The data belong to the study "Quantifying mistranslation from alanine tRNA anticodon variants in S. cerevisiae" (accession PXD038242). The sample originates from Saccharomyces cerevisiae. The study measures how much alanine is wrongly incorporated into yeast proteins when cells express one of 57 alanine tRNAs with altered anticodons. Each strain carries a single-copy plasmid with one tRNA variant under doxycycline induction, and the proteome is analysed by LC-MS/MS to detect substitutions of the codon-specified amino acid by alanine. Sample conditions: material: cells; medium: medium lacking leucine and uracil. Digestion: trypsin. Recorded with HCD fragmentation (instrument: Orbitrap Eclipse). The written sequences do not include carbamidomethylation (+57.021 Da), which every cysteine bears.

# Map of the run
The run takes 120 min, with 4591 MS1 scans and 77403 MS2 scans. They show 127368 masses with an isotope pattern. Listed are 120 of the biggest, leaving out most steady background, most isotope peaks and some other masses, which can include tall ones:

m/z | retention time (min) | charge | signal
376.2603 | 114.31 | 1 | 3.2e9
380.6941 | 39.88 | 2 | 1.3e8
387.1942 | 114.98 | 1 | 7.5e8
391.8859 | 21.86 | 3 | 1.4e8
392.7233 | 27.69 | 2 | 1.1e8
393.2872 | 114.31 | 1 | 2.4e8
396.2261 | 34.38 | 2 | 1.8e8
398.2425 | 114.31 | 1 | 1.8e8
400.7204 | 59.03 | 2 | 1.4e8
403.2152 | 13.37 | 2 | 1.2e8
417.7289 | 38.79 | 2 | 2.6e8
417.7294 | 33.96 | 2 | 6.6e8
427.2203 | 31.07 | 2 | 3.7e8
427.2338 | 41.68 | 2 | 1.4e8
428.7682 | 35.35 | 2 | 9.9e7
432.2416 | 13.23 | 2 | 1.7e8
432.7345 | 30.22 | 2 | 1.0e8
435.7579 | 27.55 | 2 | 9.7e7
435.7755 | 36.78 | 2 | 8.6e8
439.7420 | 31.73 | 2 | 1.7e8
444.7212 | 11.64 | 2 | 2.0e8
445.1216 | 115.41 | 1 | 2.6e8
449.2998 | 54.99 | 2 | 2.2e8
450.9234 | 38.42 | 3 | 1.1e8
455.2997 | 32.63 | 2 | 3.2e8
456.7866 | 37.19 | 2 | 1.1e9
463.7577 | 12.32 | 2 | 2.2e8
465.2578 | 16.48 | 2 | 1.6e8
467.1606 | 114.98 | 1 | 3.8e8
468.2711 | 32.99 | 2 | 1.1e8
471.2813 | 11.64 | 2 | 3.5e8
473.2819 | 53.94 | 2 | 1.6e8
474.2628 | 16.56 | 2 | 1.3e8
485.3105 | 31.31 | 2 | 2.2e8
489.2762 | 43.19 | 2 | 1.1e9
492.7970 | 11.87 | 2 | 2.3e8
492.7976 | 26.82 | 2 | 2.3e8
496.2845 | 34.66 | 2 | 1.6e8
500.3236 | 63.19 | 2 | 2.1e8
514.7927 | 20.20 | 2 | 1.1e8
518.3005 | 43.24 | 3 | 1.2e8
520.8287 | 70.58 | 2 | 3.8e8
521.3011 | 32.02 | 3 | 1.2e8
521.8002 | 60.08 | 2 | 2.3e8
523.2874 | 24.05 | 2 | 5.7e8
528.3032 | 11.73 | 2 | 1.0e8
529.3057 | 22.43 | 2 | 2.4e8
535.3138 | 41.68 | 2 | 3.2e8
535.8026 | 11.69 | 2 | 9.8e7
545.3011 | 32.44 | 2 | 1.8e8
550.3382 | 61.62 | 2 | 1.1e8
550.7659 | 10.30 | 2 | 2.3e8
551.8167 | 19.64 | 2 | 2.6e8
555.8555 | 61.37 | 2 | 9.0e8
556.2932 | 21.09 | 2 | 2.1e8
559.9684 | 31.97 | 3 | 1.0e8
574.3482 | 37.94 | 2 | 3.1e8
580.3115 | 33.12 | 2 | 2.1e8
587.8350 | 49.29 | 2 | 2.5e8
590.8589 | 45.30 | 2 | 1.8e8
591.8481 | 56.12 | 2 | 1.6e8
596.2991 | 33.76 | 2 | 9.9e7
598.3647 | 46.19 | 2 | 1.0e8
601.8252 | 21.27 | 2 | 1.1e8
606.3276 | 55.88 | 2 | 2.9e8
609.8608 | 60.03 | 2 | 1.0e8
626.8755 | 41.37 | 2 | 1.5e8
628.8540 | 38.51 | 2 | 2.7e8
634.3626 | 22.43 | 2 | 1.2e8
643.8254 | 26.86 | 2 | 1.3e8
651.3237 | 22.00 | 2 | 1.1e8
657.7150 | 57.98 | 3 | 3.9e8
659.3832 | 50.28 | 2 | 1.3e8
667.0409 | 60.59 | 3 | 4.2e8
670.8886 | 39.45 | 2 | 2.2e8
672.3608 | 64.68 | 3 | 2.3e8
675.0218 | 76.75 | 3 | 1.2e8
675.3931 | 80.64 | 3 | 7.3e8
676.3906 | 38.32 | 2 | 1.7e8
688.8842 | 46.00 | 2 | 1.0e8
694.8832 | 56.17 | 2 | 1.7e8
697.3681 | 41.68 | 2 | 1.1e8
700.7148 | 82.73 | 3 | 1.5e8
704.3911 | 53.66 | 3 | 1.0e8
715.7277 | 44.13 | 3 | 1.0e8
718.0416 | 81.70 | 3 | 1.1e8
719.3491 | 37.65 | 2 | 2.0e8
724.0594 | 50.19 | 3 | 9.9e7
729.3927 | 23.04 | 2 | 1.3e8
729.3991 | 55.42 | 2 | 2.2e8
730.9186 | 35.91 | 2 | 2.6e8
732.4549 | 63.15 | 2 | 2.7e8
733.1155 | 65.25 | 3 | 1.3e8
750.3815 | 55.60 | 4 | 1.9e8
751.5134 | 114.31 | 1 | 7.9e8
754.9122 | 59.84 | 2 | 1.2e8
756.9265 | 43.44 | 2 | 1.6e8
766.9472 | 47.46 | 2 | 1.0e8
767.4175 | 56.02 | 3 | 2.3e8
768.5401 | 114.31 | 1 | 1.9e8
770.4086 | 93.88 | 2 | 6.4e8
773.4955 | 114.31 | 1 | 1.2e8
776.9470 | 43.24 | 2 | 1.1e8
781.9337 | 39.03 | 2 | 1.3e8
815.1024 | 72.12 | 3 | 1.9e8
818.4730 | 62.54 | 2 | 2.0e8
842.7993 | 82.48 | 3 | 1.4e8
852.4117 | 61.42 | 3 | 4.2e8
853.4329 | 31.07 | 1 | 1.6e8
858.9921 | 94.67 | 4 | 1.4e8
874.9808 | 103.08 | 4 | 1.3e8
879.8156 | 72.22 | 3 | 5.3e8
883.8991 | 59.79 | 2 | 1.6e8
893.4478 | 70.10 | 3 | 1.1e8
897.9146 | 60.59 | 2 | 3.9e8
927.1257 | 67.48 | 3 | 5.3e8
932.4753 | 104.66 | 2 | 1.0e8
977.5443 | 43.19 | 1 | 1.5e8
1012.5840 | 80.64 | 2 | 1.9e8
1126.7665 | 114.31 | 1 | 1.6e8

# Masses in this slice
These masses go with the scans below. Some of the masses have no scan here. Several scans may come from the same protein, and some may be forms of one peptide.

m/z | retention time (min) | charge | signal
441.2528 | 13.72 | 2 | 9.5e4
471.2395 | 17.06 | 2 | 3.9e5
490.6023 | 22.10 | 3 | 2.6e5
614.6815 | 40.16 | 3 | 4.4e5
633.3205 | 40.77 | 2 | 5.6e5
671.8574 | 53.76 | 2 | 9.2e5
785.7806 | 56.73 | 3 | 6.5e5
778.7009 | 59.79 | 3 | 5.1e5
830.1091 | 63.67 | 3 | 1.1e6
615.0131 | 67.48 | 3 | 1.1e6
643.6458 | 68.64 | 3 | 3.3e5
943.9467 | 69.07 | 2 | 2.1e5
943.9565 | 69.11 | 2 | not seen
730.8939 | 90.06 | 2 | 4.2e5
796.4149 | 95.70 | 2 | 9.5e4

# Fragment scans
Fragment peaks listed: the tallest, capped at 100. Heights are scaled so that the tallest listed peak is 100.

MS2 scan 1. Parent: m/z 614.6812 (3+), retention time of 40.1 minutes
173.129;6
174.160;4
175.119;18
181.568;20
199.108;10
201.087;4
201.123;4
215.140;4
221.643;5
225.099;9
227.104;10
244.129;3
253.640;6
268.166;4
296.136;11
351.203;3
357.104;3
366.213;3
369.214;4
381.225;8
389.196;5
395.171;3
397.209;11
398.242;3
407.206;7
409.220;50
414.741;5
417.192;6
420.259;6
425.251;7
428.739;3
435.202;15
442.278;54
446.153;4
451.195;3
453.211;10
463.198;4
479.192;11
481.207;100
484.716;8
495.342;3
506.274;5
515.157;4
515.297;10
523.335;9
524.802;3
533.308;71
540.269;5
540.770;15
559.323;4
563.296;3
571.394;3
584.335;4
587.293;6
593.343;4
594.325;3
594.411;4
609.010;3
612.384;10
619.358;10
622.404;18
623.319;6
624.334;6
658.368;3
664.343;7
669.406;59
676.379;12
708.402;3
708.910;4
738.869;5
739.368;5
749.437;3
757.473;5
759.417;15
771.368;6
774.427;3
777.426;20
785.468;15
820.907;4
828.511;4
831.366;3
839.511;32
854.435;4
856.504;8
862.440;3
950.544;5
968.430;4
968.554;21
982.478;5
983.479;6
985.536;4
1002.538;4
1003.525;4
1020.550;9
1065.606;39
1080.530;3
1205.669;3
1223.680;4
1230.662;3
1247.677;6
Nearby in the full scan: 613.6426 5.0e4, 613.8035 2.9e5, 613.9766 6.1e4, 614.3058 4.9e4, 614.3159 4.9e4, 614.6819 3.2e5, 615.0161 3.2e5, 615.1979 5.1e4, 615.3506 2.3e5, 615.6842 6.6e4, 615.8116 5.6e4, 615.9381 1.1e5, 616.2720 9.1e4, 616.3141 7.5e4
Top candidate: HSAIPLGTPEK(ac)GK(ac)PK(ac)R (90%)
Assignments:
y1: 175.119
y3: 442.278
y3^2: 221.643
y4: 612.384
y5: 669.406
y6: 839.511
y6^2: 420.259
y7: 968.554
y8: 1065.606
y8^2: 533.308
y10: 1223.680
b2: 225.099
b3: 296.136
b4: 409.220
b5: 506.274
b5^2: 253.640
b6: 619.358
b7: 676.379
b8: 777.426
b10: 1003.525
b12: 1230.662
y3-NH3: 425.251
y7-H2O: 950.544
y10-H2O: 1205.669
y12-H2O^2: 708.402
b7-H2O: 658.368
b8-H2O: 759.417
b9-H2O^2: 428.739
a4: 381.225
a8: 749.437
prec-NH3^3: 609.010
int(TP): 199.108
int(PE): 227.104
int(K(ac)P): 268.166
int(SAIP): 369.214
int(PEK(ac)): 397.209
int(K(ac)GK(ac)): 398.242
int(PEK(ac)GK(ac)): 624.334
y12-H2O^2 iso1: 708.910

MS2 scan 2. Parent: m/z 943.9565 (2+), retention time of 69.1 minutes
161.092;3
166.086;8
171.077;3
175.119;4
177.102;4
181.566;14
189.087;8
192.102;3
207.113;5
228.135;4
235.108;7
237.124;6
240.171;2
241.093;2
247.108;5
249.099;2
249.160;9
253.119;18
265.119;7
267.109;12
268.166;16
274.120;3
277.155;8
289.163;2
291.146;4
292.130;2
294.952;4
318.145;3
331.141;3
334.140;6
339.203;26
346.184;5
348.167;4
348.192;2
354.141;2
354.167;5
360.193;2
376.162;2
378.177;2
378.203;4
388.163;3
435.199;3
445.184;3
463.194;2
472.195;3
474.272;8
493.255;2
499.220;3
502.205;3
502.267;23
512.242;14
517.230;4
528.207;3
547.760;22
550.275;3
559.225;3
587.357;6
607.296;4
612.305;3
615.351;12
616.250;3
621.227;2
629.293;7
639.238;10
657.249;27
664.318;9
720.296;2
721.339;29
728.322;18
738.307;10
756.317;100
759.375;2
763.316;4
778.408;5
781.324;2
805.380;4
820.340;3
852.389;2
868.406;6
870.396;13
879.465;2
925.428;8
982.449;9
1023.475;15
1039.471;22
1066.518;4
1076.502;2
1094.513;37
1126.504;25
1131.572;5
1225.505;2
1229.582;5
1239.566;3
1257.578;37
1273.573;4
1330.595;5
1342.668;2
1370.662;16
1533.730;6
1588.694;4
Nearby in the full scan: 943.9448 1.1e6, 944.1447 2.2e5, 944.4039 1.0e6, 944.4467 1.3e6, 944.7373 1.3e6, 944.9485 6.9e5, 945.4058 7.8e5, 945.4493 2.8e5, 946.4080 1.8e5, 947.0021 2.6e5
Top candidate: HESSSEVPK(ac)AYIYTSF (90%)
Assignments:
y1: 166.086
y2: 253.119
y3: 354.167
y4: 517.230
y9: 1131.572
b2: 267.109
b3: 354.141
b5: 528.207
b6: 657.249
b7: 756.317
b9: 1023.475
b9^2: 512.242
b10: 1094.513
b10^2: 547.760
b11: 1257.578
b11^2: 629.293
b12: 1370.662
b13: 1533.730
y2-H2O: 235.108
y4-H2O: 499.220
y5-H2O: 612.305
y11-NH3: 1342.668
b2-H2O: 249.099
b6-H2O: 639.238
b7-H2O: 738.307
b10-H2O: 1076.502
b11-H2O: 1239.566
a7: 728.322
a10: 1066.518
a11: 1229.582
int(TS-CO): 161.092
int(TS-H2O): 171.077
int(TS): 189.087
int(YT-CO): 237.124
int(PK(ac)-CO): 240.171
int(YT-H2O): 247.108
int(YI-CO): 249.160
int(YT): 265.119
int(PK(ac)): 268.166
int(YI): 277.155
int(PK(ac)A): 339.203
int(AYI): 348.192
int(IYT-H2O): 360.193
int(IYT): 378.203
int(PK(ac)AY): 502.267
int(PK(ac)AYI): 615.351

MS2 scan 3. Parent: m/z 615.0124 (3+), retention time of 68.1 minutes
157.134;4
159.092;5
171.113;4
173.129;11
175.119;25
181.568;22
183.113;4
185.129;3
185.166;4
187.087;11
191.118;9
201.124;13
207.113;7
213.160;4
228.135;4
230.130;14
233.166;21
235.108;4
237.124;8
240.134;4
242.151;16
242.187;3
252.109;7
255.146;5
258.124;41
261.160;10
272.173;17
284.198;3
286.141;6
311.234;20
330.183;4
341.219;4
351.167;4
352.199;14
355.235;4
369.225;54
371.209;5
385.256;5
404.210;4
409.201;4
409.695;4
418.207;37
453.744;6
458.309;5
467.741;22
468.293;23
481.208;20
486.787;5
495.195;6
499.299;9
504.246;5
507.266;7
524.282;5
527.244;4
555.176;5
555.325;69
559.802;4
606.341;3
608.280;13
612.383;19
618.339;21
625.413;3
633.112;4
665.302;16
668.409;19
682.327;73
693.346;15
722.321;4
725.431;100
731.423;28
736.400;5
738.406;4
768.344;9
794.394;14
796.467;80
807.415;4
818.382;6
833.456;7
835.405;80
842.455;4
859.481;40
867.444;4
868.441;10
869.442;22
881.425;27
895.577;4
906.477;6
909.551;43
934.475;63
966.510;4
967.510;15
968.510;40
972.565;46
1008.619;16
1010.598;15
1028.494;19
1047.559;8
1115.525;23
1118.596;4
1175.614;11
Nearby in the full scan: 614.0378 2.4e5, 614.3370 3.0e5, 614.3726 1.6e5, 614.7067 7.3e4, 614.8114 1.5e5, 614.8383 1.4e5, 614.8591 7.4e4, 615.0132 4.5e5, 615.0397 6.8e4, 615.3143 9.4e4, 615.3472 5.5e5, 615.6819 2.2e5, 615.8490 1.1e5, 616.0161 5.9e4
Top candidate: NHGADIGK(ac)VLAGISVPPR (99%)
Assignments:
y1: 175.119
y2: 272.173
y3: 369.225
y4: 468.293
y5: 555.325
y6: 668.409
y7: 725.431
y8: 796.467
y9: 909.551
y10: 1008.619
b2: 252.109
b5: 495.195
b6: 608.280
b7: 665.302
b8: 835.405
b8^2: 418.207
b9: 934.475
b9^2: 467.741
b10: 1047.559
b10^2: 524.282
b11: 1118.596
b11^2: 559.802
b12: 1175.614
y2-NH3: 255.146
y3-NH3: 352.199
b8-NH3: 818.382
b8-H2O^2: 409.201
b8-NH3^2: 409.695
a8: 807.415
a9: 906.477
int(LA-CO): 157.134
int(IG): 171.113
int(IS-CO): 173.129
int(IS-H2O): 183.113
int(LA): 185.129
int(VL-CO): 185.166
int(IS): 201.124
int(VL): 213.160
int(GK(ac)): 228.135
int(LAG): 242.151
int(VLA): 284.198
int(DIG): 286.141
int(IGK(ac)): 341.219
int(LAGI): 355.235

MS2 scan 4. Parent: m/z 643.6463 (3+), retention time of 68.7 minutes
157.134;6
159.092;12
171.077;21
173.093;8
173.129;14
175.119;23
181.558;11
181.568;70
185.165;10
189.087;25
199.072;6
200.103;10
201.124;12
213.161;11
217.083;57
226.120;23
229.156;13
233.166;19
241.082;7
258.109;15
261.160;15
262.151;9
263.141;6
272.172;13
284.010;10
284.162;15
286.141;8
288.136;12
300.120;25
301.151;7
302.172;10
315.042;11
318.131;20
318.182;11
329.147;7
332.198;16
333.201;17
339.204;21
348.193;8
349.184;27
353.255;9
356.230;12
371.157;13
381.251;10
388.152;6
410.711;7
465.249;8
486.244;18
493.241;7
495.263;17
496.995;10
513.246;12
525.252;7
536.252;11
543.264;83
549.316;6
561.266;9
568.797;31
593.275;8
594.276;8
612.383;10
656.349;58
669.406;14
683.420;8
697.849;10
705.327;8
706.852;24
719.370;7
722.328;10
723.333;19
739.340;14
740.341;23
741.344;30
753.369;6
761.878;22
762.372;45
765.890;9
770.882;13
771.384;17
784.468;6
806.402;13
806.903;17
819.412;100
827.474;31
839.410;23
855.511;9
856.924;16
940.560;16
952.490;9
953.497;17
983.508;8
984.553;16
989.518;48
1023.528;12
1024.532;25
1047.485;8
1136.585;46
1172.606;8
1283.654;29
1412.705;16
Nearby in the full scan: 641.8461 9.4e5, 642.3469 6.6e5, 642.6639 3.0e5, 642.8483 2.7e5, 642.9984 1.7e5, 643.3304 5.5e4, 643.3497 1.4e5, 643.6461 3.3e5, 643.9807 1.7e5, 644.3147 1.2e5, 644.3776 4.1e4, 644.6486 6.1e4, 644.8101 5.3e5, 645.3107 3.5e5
Top candidate: TDTAQEFFK(ac)YLGHSSR (99%)
Assignments:
y1: 175.119
y2: 262.151
y3: 349.184
y4: 486.244
y5: 543.264
y6: 656.349
y7: 819.412
y8: 989.518
y8^2: 495.263
y9: 1136.585
y9^2: 568.797
y10: 1283.654
y11: 1412.705
y11^2: 706.852
y12^2: 770.882
y13^2: 806.402
y14^2: 856.924
b2: 217.083
b3: 318.131
y5-H2O: 525.252
y11-H2O^2: 697.849
y12-H2O^2: 761.878
y12-NH3^2: 762.372
b2-H2O: 199.072
b3-H2O: 300.120
b4-H2O: 371.157
a2: 189.087
int(TA): 173.093
int(AQ): 200.103
int(QE): 258.109
int(TAQ): 301.151
int(FK(ac)): 318.182
int(AQE): 329.147
int(FFK(ac)): 465.249
y12^2 iso1: 771.384
y13^2 iso1: 806.903

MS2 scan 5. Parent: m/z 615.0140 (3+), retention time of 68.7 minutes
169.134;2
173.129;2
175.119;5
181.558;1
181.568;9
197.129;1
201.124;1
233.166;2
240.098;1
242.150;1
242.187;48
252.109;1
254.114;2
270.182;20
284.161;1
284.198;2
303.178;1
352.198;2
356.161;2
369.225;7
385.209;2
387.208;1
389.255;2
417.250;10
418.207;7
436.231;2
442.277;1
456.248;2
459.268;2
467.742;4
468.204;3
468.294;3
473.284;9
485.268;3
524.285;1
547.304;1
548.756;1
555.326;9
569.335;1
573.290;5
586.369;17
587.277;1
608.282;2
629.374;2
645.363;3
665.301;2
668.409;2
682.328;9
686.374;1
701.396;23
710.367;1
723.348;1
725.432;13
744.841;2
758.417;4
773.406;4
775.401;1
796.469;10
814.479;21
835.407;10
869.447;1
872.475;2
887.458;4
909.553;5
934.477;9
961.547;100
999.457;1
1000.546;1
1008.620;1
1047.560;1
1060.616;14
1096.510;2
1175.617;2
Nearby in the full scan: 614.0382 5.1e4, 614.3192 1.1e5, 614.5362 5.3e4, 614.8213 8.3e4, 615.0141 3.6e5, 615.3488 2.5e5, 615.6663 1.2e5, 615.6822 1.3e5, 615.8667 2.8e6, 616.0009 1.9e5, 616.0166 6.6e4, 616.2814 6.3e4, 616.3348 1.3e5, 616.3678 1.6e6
The same precursor as scan 3. Recurring here: scan 3's y3, y4, y5, y6, y7, y8, y9 and y10.
Top candidate: NHGADIGK(ac)VLAGISVPPR (99%)
Assignments:
y1: 175.119
y3: 369.225
y4: 468.294
y5: 555.326
y6: 668.409
y7: 725.432
y8: 796.469
y9: 909.553
y10: 1008.620
b2: 252.109
b6: 608.282
b7: 665.301
b8: 835.407
b8^2: 418.207
b9: 934.477
b9^2: 467.742
b10: 1047.560
b10^2: 524.285
b12: 1175.617
y3-NH3: 352.198
int(LAG): 242.150
int(SVP): 284.161
int(VLA): 284.198
int(DIGK(ac)): 456.248

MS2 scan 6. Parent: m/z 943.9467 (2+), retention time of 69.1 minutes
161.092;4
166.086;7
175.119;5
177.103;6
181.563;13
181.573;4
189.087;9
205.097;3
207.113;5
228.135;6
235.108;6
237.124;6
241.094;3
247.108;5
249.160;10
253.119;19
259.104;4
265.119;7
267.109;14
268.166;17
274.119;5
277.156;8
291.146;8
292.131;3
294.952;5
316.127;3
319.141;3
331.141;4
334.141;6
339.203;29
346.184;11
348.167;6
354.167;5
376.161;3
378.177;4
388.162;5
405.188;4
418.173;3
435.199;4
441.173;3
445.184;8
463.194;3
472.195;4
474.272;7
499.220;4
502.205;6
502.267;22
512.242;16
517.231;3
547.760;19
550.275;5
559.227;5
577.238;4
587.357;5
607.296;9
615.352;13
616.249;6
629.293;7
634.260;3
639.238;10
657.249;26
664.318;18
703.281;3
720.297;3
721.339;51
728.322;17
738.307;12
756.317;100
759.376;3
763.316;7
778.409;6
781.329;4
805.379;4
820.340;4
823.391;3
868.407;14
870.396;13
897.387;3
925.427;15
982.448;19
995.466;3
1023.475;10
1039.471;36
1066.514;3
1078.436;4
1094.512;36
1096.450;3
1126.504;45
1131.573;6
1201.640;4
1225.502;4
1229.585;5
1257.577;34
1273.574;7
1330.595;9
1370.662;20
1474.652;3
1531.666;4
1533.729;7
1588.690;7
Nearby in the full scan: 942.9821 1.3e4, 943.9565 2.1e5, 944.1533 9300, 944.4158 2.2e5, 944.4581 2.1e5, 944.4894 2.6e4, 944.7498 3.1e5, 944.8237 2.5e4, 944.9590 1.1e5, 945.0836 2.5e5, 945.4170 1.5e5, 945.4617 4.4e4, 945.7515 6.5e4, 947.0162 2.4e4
Same precursor as scan 2 and at about the same time. Shared peaks include scan 2's b11^2, b12, b13, y1, y2, y3, y4 and y9.
Top candidate: HESSSEVPK(ac)AYIYTSF (99%)
Assignments:
y1: 166.086
y2: 253.119
y3: 354.167
y4: 517.231
y9: 1131.573
b2: 267.109
b4: 441.173
b6: 657.249
b7: 756.317
b9: 1023.475
b9^2: 512.242
b10: 1094.512
b10^2: 547.760
b11: 1257.577
b11^2: 629.293
b12: 1370.662
b13: 1533.729
y2-H2O: 235.108
y4-H2O: 499.220
b6-H2O: 639.238
b7-H2O: 738.307
a7: 728.322
a10: 1066.514
a11: 1229.585
int(PK(ac)A): 339.203
int(PK(ac)AY): 502.267
int(PK(ac)AYI): 615.352

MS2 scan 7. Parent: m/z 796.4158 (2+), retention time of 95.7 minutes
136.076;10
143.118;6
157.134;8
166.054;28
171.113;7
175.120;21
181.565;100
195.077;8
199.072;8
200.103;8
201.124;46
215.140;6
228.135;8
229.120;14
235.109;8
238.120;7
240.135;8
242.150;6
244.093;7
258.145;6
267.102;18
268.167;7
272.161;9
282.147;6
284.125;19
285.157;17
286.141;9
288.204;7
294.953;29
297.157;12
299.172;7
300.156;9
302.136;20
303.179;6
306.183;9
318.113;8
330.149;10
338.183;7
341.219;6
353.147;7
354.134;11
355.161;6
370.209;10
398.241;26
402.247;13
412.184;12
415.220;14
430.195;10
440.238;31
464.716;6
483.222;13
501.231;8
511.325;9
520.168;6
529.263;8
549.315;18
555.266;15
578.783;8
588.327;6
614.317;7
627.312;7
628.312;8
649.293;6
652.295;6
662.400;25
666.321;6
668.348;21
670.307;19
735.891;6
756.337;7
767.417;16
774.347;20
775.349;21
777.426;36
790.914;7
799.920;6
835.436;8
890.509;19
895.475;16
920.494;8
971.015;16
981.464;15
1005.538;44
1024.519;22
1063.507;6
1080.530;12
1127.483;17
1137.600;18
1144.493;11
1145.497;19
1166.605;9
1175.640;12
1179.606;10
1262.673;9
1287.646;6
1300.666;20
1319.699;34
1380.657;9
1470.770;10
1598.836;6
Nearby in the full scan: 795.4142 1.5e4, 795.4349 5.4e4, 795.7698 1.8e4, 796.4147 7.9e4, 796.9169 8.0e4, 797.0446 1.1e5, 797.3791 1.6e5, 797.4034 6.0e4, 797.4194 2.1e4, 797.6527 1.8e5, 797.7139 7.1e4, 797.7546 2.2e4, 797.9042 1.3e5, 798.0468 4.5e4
Top candidate: (ac)-MVGSK(ac)DIDLFNLR (99%)
Assignments:
y1: 175.120
y2: 288.204
y3: 402.247
y4: 549.315
y5: 662.400
y6: 777.426
y7: 890.509
y8: 1005.538
y9: 1175.640
y9^2: 588.327
y10: 1262.673
y11: 1319.699
b3: 330.149
K(ac) immonium: 143.118

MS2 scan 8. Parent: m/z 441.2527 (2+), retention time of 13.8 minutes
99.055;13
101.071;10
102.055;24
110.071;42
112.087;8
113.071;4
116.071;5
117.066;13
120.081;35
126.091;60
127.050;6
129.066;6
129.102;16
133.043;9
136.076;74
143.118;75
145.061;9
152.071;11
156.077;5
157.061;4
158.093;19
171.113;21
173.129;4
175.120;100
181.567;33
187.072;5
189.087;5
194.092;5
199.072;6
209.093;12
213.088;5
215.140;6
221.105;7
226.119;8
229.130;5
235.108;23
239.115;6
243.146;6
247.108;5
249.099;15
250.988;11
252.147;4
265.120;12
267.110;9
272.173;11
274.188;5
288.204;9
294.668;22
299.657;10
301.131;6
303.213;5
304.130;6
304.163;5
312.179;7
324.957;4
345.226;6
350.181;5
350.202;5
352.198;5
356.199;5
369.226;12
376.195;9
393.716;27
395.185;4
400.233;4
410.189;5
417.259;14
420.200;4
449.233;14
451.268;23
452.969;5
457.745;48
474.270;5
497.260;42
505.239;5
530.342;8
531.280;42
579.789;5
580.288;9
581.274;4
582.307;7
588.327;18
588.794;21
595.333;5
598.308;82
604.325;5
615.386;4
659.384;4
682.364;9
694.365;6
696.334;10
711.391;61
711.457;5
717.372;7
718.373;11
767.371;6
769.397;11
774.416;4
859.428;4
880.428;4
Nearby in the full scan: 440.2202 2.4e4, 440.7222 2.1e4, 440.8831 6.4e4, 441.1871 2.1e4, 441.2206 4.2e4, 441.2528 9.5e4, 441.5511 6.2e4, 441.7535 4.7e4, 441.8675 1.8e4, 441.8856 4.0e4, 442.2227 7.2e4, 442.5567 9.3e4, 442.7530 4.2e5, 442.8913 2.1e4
Top candidate: GILTGQHR (70%); else none of these (30%)
Assignments:
y1: 175.120
y2: 312.179
y4: 497.260
y5: 598.308
y5^2: 299.657
y6: 711.391
y6^2: 356.199
b2: 171.113
y1-NH3: 158.093
y6-NH3: 694.365
a2: 143.118
Q immonium: 101.071
H immonium: 110.071
R-NH3 immonium: 112.087

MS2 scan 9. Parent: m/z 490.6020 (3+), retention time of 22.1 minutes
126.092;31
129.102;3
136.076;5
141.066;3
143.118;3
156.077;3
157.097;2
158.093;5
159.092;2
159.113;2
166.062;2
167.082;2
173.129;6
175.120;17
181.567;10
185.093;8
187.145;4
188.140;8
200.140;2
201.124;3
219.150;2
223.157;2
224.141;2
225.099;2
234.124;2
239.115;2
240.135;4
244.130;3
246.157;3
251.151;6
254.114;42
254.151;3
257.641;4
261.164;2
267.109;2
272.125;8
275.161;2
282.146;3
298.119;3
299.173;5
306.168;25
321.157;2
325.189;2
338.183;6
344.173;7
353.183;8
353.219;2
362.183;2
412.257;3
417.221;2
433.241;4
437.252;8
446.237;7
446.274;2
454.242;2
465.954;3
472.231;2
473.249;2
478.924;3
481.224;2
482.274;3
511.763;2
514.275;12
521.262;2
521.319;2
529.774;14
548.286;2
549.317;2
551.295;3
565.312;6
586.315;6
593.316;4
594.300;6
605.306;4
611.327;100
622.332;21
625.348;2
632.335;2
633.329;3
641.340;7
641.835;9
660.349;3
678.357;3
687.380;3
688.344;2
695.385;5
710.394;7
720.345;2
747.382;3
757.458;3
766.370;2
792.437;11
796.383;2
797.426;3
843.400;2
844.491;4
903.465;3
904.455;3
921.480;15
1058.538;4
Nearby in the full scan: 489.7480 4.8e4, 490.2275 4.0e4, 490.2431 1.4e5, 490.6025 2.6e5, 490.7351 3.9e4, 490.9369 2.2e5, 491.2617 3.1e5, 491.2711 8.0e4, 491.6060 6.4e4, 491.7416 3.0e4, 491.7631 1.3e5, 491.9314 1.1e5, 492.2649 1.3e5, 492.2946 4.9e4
Top candidate: unidentified

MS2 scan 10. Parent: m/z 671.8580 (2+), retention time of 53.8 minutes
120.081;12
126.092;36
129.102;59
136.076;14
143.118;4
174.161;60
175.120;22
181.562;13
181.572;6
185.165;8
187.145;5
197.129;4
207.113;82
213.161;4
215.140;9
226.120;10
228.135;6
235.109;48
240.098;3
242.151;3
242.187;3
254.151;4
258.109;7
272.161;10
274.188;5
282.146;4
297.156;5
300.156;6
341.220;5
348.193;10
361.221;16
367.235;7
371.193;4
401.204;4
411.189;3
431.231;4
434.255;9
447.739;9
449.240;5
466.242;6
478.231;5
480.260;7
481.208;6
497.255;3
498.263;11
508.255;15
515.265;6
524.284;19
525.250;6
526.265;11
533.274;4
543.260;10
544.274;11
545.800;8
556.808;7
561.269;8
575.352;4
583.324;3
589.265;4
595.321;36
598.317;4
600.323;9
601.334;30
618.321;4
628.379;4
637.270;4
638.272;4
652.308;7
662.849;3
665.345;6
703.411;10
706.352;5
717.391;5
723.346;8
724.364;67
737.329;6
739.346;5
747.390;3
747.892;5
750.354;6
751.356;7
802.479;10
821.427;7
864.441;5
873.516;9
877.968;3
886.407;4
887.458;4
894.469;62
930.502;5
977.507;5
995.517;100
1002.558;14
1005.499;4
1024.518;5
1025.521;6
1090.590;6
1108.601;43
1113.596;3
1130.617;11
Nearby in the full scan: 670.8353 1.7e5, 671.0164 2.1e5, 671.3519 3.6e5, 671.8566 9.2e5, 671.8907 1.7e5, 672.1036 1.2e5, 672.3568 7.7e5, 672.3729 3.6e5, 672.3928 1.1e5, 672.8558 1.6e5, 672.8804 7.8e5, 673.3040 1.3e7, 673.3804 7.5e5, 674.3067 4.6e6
Top candidate: SFLTK(ac)EAYSVR (99%)
Assignments:
y1: 175.120
y2: 274.188
y3: 361.221
y4: 524.284
y5: 595.321
y6: 724.364
y7: 894.469
y7^2: 447.739
y8: 995.517
y8^2: 498.263
y9: 1108.601
b2: 235.109
b3: 348.193
b4: 449.240
y6-H2O: 706.352
y8-H2O: 977.507
y9-H2O: 1090.590
y9-H2O^2: 545.800
b4-H2O: 431.231
b5-H2O: 601.334
b9-H2O^2: 526.265
a2: 207.113
prec-H2O^2: 662.849
int(LT-CO): 187.145
int(LT-H2O): 197.129
int(LT): 215.140
int(TK(ac)-H2O): 254.151
int(TK(ac)): 272.161
int(K(ac)E-H2O): 282.146
int(K(ac)E): 300.156
int(K(ac)EA): 371.193
int(TK(ac)E): 401.204
F immonium: 120.081
K(ac)-NH3 immonium: 126.092
Y immonium: 136.076
K(ac) immonium: 143.118

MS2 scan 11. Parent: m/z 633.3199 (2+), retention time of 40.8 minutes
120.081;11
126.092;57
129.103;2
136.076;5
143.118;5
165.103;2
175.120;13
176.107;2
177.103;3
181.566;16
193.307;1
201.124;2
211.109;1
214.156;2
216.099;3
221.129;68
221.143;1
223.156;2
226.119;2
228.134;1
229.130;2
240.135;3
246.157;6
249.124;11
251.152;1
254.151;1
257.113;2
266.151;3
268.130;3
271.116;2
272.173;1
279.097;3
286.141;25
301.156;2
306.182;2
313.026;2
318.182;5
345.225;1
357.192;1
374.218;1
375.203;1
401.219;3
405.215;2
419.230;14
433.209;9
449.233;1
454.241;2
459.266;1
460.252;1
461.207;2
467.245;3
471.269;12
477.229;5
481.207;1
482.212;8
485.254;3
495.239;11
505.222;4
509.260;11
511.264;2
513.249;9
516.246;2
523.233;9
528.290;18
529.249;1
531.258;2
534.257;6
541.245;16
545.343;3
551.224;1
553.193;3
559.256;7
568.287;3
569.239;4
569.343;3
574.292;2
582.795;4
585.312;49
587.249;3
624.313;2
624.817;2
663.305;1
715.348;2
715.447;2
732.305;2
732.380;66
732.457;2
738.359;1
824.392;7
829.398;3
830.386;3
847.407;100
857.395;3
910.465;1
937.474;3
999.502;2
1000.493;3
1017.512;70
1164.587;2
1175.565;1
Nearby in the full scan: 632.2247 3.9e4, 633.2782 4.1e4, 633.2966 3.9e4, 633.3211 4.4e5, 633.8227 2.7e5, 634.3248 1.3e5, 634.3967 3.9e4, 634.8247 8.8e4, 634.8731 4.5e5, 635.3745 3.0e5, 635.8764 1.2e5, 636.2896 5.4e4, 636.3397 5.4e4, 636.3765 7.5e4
Top candidate: TFK(ac)DFGGPQAR (99%)
Assignments:
y1: 175.120
y2: 246.157
y3: 374.218
y4: 471.269
y5: 528.290
y6: 585.312
y7: 732.380
y8: 847.407
y9: 1017.512
y9^2: 509.260
y10: 1164.587
y10^2: 582.795
b2: 249.124
b3: 419.230
b4: 534.257
y2-NH3: 229.130
y3-NH3: 357.192
y4-NH3: 454.241
y5-NH3: 511.264
y6-NH3: 568.287
y7-NH3: 715.348
y8-H2O: 829.398
y8-NH3: 830.386
y9-H2O: 999.502
y9-NH3: 1000.493
b3-H2O: 401.219
b4-H2O: 516.246
a2: 221.129
prec-H2O^2: 624.313
int(PQ): 226.119
int(K(ac)D): 286.141
int(FK(ac)): 318.182
int(FK(ac)D): 433.209
F immonium: 120.081
K(ac)-NH3 immonium: 126.092
K(ac) immonium: 143.118
prec-H2O^2 iso1: 624.817

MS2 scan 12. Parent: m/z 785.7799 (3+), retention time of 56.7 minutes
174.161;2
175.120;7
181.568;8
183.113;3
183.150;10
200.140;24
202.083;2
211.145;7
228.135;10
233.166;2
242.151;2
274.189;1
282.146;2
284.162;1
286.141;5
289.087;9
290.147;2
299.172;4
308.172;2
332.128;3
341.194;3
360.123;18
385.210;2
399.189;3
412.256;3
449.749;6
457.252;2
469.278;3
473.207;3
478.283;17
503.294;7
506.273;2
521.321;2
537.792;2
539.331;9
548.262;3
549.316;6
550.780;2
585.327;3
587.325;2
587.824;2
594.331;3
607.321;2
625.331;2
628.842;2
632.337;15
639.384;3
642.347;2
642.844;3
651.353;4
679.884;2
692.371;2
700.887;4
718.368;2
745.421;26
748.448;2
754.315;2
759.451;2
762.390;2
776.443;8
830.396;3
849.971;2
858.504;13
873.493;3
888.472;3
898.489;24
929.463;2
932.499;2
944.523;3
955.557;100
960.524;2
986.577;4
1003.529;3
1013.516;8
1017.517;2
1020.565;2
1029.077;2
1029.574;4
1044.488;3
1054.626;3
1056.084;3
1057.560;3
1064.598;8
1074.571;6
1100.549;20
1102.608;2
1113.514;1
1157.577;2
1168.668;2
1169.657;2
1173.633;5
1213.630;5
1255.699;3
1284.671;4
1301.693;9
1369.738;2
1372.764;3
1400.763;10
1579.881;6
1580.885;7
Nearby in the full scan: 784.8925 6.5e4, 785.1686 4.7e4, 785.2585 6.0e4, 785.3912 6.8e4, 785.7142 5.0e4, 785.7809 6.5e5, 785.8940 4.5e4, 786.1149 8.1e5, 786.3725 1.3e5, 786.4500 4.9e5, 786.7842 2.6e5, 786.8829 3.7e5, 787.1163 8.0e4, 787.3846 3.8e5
Top candidate: NLAK(ac)K(ac)HPINSNVPLIETQVR (90%)
Assignments:
y1: 175.120
y2: 274.189
y4: 503.294
y5: 632.337
y6: 745.421
y7: 858.504
y8: 955.557
y8^2: 478.283
y9: 1054.626
y10: 1168.668
y11: 1255.699
y12: 1369.738
y14: 1579.881
y17^2: 1029.077
y18^2: 1064.598
b2: 228.135
b3: 299.172
b4: 469.278
b5: 639.384
b6: 776.443
b7: 873.493
b8: 986.577
b10^2: 594.331
b11: 1301.693
b11^2: 651.353
b12: 1400.763
b12^2: 700.887
y15-H2O^2: 849.971
y17-NH3^2: 1020.565
y18-NH3^2: 1056.084
b3-NH3: 282.146
b10-H2O^2: 585.327
b11-NH3: 1284.671
b11-H2O^2: 642.347
b11-NH3^2: 642.844
b12-NH3^2: 692.371
a2: 200.140
a6: 748.448
a12: 1372.764
int(PI-CO): 183.150
int(NS): 202.083
int(PI): 211.145
int(AK(ac)): 242.151
int(K(ac)H): 308.172
int(AK(ac)K(ac)): 412.256
int(AK(ac)K(ac)H): 549.316
int(PINSNV): 625.331
y17^2 iso1: 1029.574
y14 iso1: 1580.885

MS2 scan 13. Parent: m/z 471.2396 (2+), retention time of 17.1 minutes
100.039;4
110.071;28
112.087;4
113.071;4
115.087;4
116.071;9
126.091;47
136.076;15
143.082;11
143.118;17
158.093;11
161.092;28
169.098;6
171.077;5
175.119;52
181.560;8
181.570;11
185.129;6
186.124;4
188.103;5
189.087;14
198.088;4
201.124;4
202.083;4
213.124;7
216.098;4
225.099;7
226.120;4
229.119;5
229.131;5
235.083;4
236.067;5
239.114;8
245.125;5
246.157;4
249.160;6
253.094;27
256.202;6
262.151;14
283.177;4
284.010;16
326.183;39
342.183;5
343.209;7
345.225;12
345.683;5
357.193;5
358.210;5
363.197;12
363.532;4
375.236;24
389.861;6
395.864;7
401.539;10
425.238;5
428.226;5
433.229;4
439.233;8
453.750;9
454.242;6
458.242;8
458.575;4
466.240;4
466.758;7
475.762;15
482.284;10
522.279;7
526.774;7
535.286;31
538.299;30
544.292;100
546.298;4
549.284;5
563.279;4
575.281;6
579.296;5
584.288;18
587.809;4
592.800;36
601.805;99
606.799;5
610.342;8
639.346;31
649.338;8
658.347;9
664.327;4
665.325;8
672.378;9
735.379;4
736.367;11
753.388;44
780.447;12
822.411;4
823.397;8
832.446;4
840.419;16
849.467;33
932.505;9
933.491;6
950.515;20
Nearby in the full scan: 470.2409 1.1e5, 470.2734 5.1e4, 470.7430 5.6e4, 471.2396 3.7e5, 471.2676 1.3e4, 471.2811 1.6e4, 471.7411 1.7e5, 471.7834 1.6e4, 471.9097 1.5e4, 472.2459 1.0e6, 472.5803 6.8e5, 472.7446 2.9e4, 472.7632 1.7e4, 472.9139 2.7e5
Top candidate: TSNTYLSR (99%)
Assignments:
y1: 175.119
y2: 262.151
y3: 375.236
y4: 538.299
y5: 639.346
y6: 753.388
y7: 840.419
b2: 189.087
y1-NH3: 158.093
y2-NH3: 245.125
y3-NH3: 358.210
y6-H2O: 735.379
y6-NH3: 736.367
y7-H2O: 822.411
y7-NH3: 823.397
b2-H2O: 171.077
a2: 161.092
R-NH3 immonium: 112.087
Y immonium: 136.076

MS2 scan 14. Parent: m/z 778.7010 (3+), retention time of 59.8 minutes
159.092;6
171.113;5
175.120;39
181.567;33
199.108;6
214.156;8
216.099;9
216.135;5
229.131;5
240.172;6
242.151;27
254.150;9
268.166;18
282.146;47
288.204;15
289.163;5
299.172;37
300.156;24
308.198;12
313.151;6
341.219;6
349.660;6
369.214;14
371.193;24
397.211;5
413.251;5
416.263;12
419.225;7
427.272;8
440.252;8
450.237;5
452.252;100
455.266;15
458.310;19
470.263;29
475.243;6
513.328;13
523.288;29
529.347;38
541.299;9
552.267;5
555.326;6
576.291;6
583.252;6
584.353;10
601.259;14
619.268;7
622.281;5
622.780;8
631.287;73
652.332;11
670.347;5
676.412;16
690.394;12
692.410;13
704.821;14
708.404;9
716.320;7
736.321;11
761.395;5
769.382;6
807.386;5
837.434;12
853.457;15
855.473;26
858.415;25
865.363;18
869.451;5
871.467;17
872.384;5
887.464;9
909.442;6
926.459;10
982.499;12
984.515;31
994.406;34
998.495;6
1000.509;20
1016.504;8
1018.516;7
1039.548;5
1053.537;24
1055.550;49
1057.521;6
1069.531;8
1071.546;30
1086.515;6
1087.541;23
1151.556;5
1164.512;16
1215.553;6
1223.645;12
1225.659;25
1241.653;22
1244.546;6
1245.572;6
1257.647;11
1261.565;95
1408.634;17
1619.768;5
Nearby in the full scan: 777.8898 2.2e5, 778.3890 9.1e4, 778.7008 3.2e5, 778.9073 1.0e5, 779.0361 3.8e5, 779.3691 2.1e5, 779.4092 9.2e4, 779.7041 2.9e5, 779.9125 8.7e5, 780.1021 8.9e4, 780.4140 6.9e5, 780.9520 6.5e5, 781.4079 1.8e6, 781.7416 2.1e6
Top candidate: TNSTGASPPIFPK(ac)EECTWNR (99%)
Assignments:
y1: 175.120
y2: 289.163
y3: 475.243
y4: 576.291
y5: 736.321
y6: 865.363
y7: 994.406
y8: 1164.512
y9: 1261.565
y9^2: 631.287
y10: 1408.634
y10^2: 704.821
y13^2: 858.415
b2: 216.099
b7: 619.268
b8: 716.320
b10: 926.459
y9-NH3: 1244.546
y9-H2O^2: 622.281
b7-H2O: 601.259
int(SPP): 282.146
int(PPI): 308.198
int(GASP): 313.151
int(PK(ac)E): 397.211
int(PPIF): 455.266
W immonium: 159.092
y9-H2O^2 iso1: 622.780

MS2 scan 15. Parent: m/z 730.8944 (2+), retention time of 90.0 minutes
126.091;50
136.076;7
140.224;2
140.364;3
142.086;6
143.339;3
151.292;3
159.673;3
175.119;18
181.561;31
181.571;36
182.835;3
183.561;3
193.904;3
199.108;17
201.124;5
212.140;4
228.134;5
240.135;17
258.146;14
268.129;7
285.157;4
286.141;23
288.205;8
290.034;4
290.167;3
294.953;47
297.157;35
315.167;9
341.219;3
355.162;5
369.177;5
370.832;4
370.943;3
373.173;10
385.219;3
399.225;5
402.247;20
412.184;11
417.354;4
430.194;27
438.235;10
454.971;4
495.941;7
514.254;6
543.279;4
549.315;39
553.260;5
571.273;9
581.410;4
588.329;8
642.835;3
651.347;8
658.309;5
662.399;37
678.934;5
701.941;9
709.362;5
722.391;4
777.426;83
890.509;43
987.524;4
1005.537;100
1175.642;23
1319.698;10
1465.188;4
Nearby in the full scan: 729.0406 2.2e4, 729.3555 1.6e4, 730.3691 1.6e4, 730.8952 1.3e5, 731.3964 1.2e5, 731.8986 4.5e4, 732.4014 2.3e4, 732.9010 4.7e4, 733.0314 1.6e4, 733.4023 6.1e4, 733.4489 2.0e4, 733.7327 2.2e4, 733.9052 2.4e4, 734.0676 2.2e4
Against scan 7, the neutral mass is about 131.04 Da lighter. The peaks in common include that scan's y4, y5, y6, y7, y8, y9, y9^2 and y11. Shifted by that mass: that scan's b3 to 199.108 (b2 here).
Top candidate: (ac)-VGSK(ac)DIDLFNLR (99%)
Assignments:
y1: 175.119
y2: 288.205
y3: 402.247
y4: 549.315
y5: 662.399
y6: 777.426
y7: 890.509
y8: 1005.537
y9: 1175.642
y9^2: 588.329
y11: 1319.698
b1: 142.086
b2: 199.108
b3: 286.141
b5: 571.273
y3-NH3: 385.219
y8-H2O: 987.524
y11-H2O^2: 651.347
b3-H2O: 268.129
b4-H2O: 438.235
b5-H2O: 553.260
a3: 258.146
a5: 543.279
int(NL): 228.134
int(GSK(ac)-H2O): 297.157
int(GSK(ac)): 315.167
int(SK(ac)D-H2O): 355.162
int(SK(ac)D): 373.173
int(K(ac)DI): 399.225
int(GSK(ac)D): 430.194
int(K(ac)DID): 514.254
K(ac)-NH3 immonium: 126.091

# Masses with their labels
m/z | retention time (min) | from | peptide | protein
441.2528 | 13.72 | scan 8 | GILTGQHR (uncertain) | SEG1, if the peptide is right
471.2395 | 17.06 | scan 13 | TSNTYLSR | SEG1
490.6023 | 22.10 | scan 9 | unknown | -
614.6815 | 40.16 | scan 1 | HSAIPLGTPEK(ac)GK(ac)PK(ac)R | SEG1
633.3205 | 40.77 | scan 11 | TFK(ac)DFGGPQAR | SEG1
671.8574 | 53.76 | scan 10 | SFLTK(ac)EAYSVR | YIL108W
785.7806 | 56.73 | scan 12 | NLAK(ac)K(ac)HPINSNVPLIETQVR | SEG1
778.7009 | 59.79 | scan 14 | TNSTGASPPIFPK(ac)EECTWNR | YIL108W
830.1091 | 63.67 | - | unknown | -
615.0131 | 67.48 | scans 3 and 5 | NHGADIGK(ac)VLAGISVPPR | ILV1
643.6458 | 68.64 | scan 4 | TDTAQEFFK(ac)YLGHSSR | SEG1
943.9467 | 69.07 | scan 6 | HESSSEVPK(ac)AYIYTSF | ILV1
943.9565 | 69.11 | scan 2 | HESSSEVPK(ac)AYIYTSF | ILV1
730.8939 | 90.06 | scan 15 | (ac)-VGSK(ac)DIDLFNLR | YIL108W
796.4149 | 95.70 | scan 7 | (ac)-MVGSK(ac)DIDLFNLR | YIL108W

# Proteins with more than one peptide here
- Scans 1, 4, 11, 12 and 13: 5 peptides of Eisosome protein SEG1 (SEG1, Q04279). These scans cover residues 152-162, 268-287, 544-551, 668-683 and 797-812 of its 960 residues. Scan 8 may belong here too.
- Scans 2, 3, 5 and 6: 2 peptides of Threonine dehydratase, mitochondrial (ILV1, P00927). These scans cover residues 430-445 and 528-545 of its 576 residues.
- Scans 7, 10, 14 and 15: 4 peptides of Putative zinc metalloproteinase YIL108W (YIL108W, P40483). These scans cover residues 1-13 and 344-374 of its 696 residues.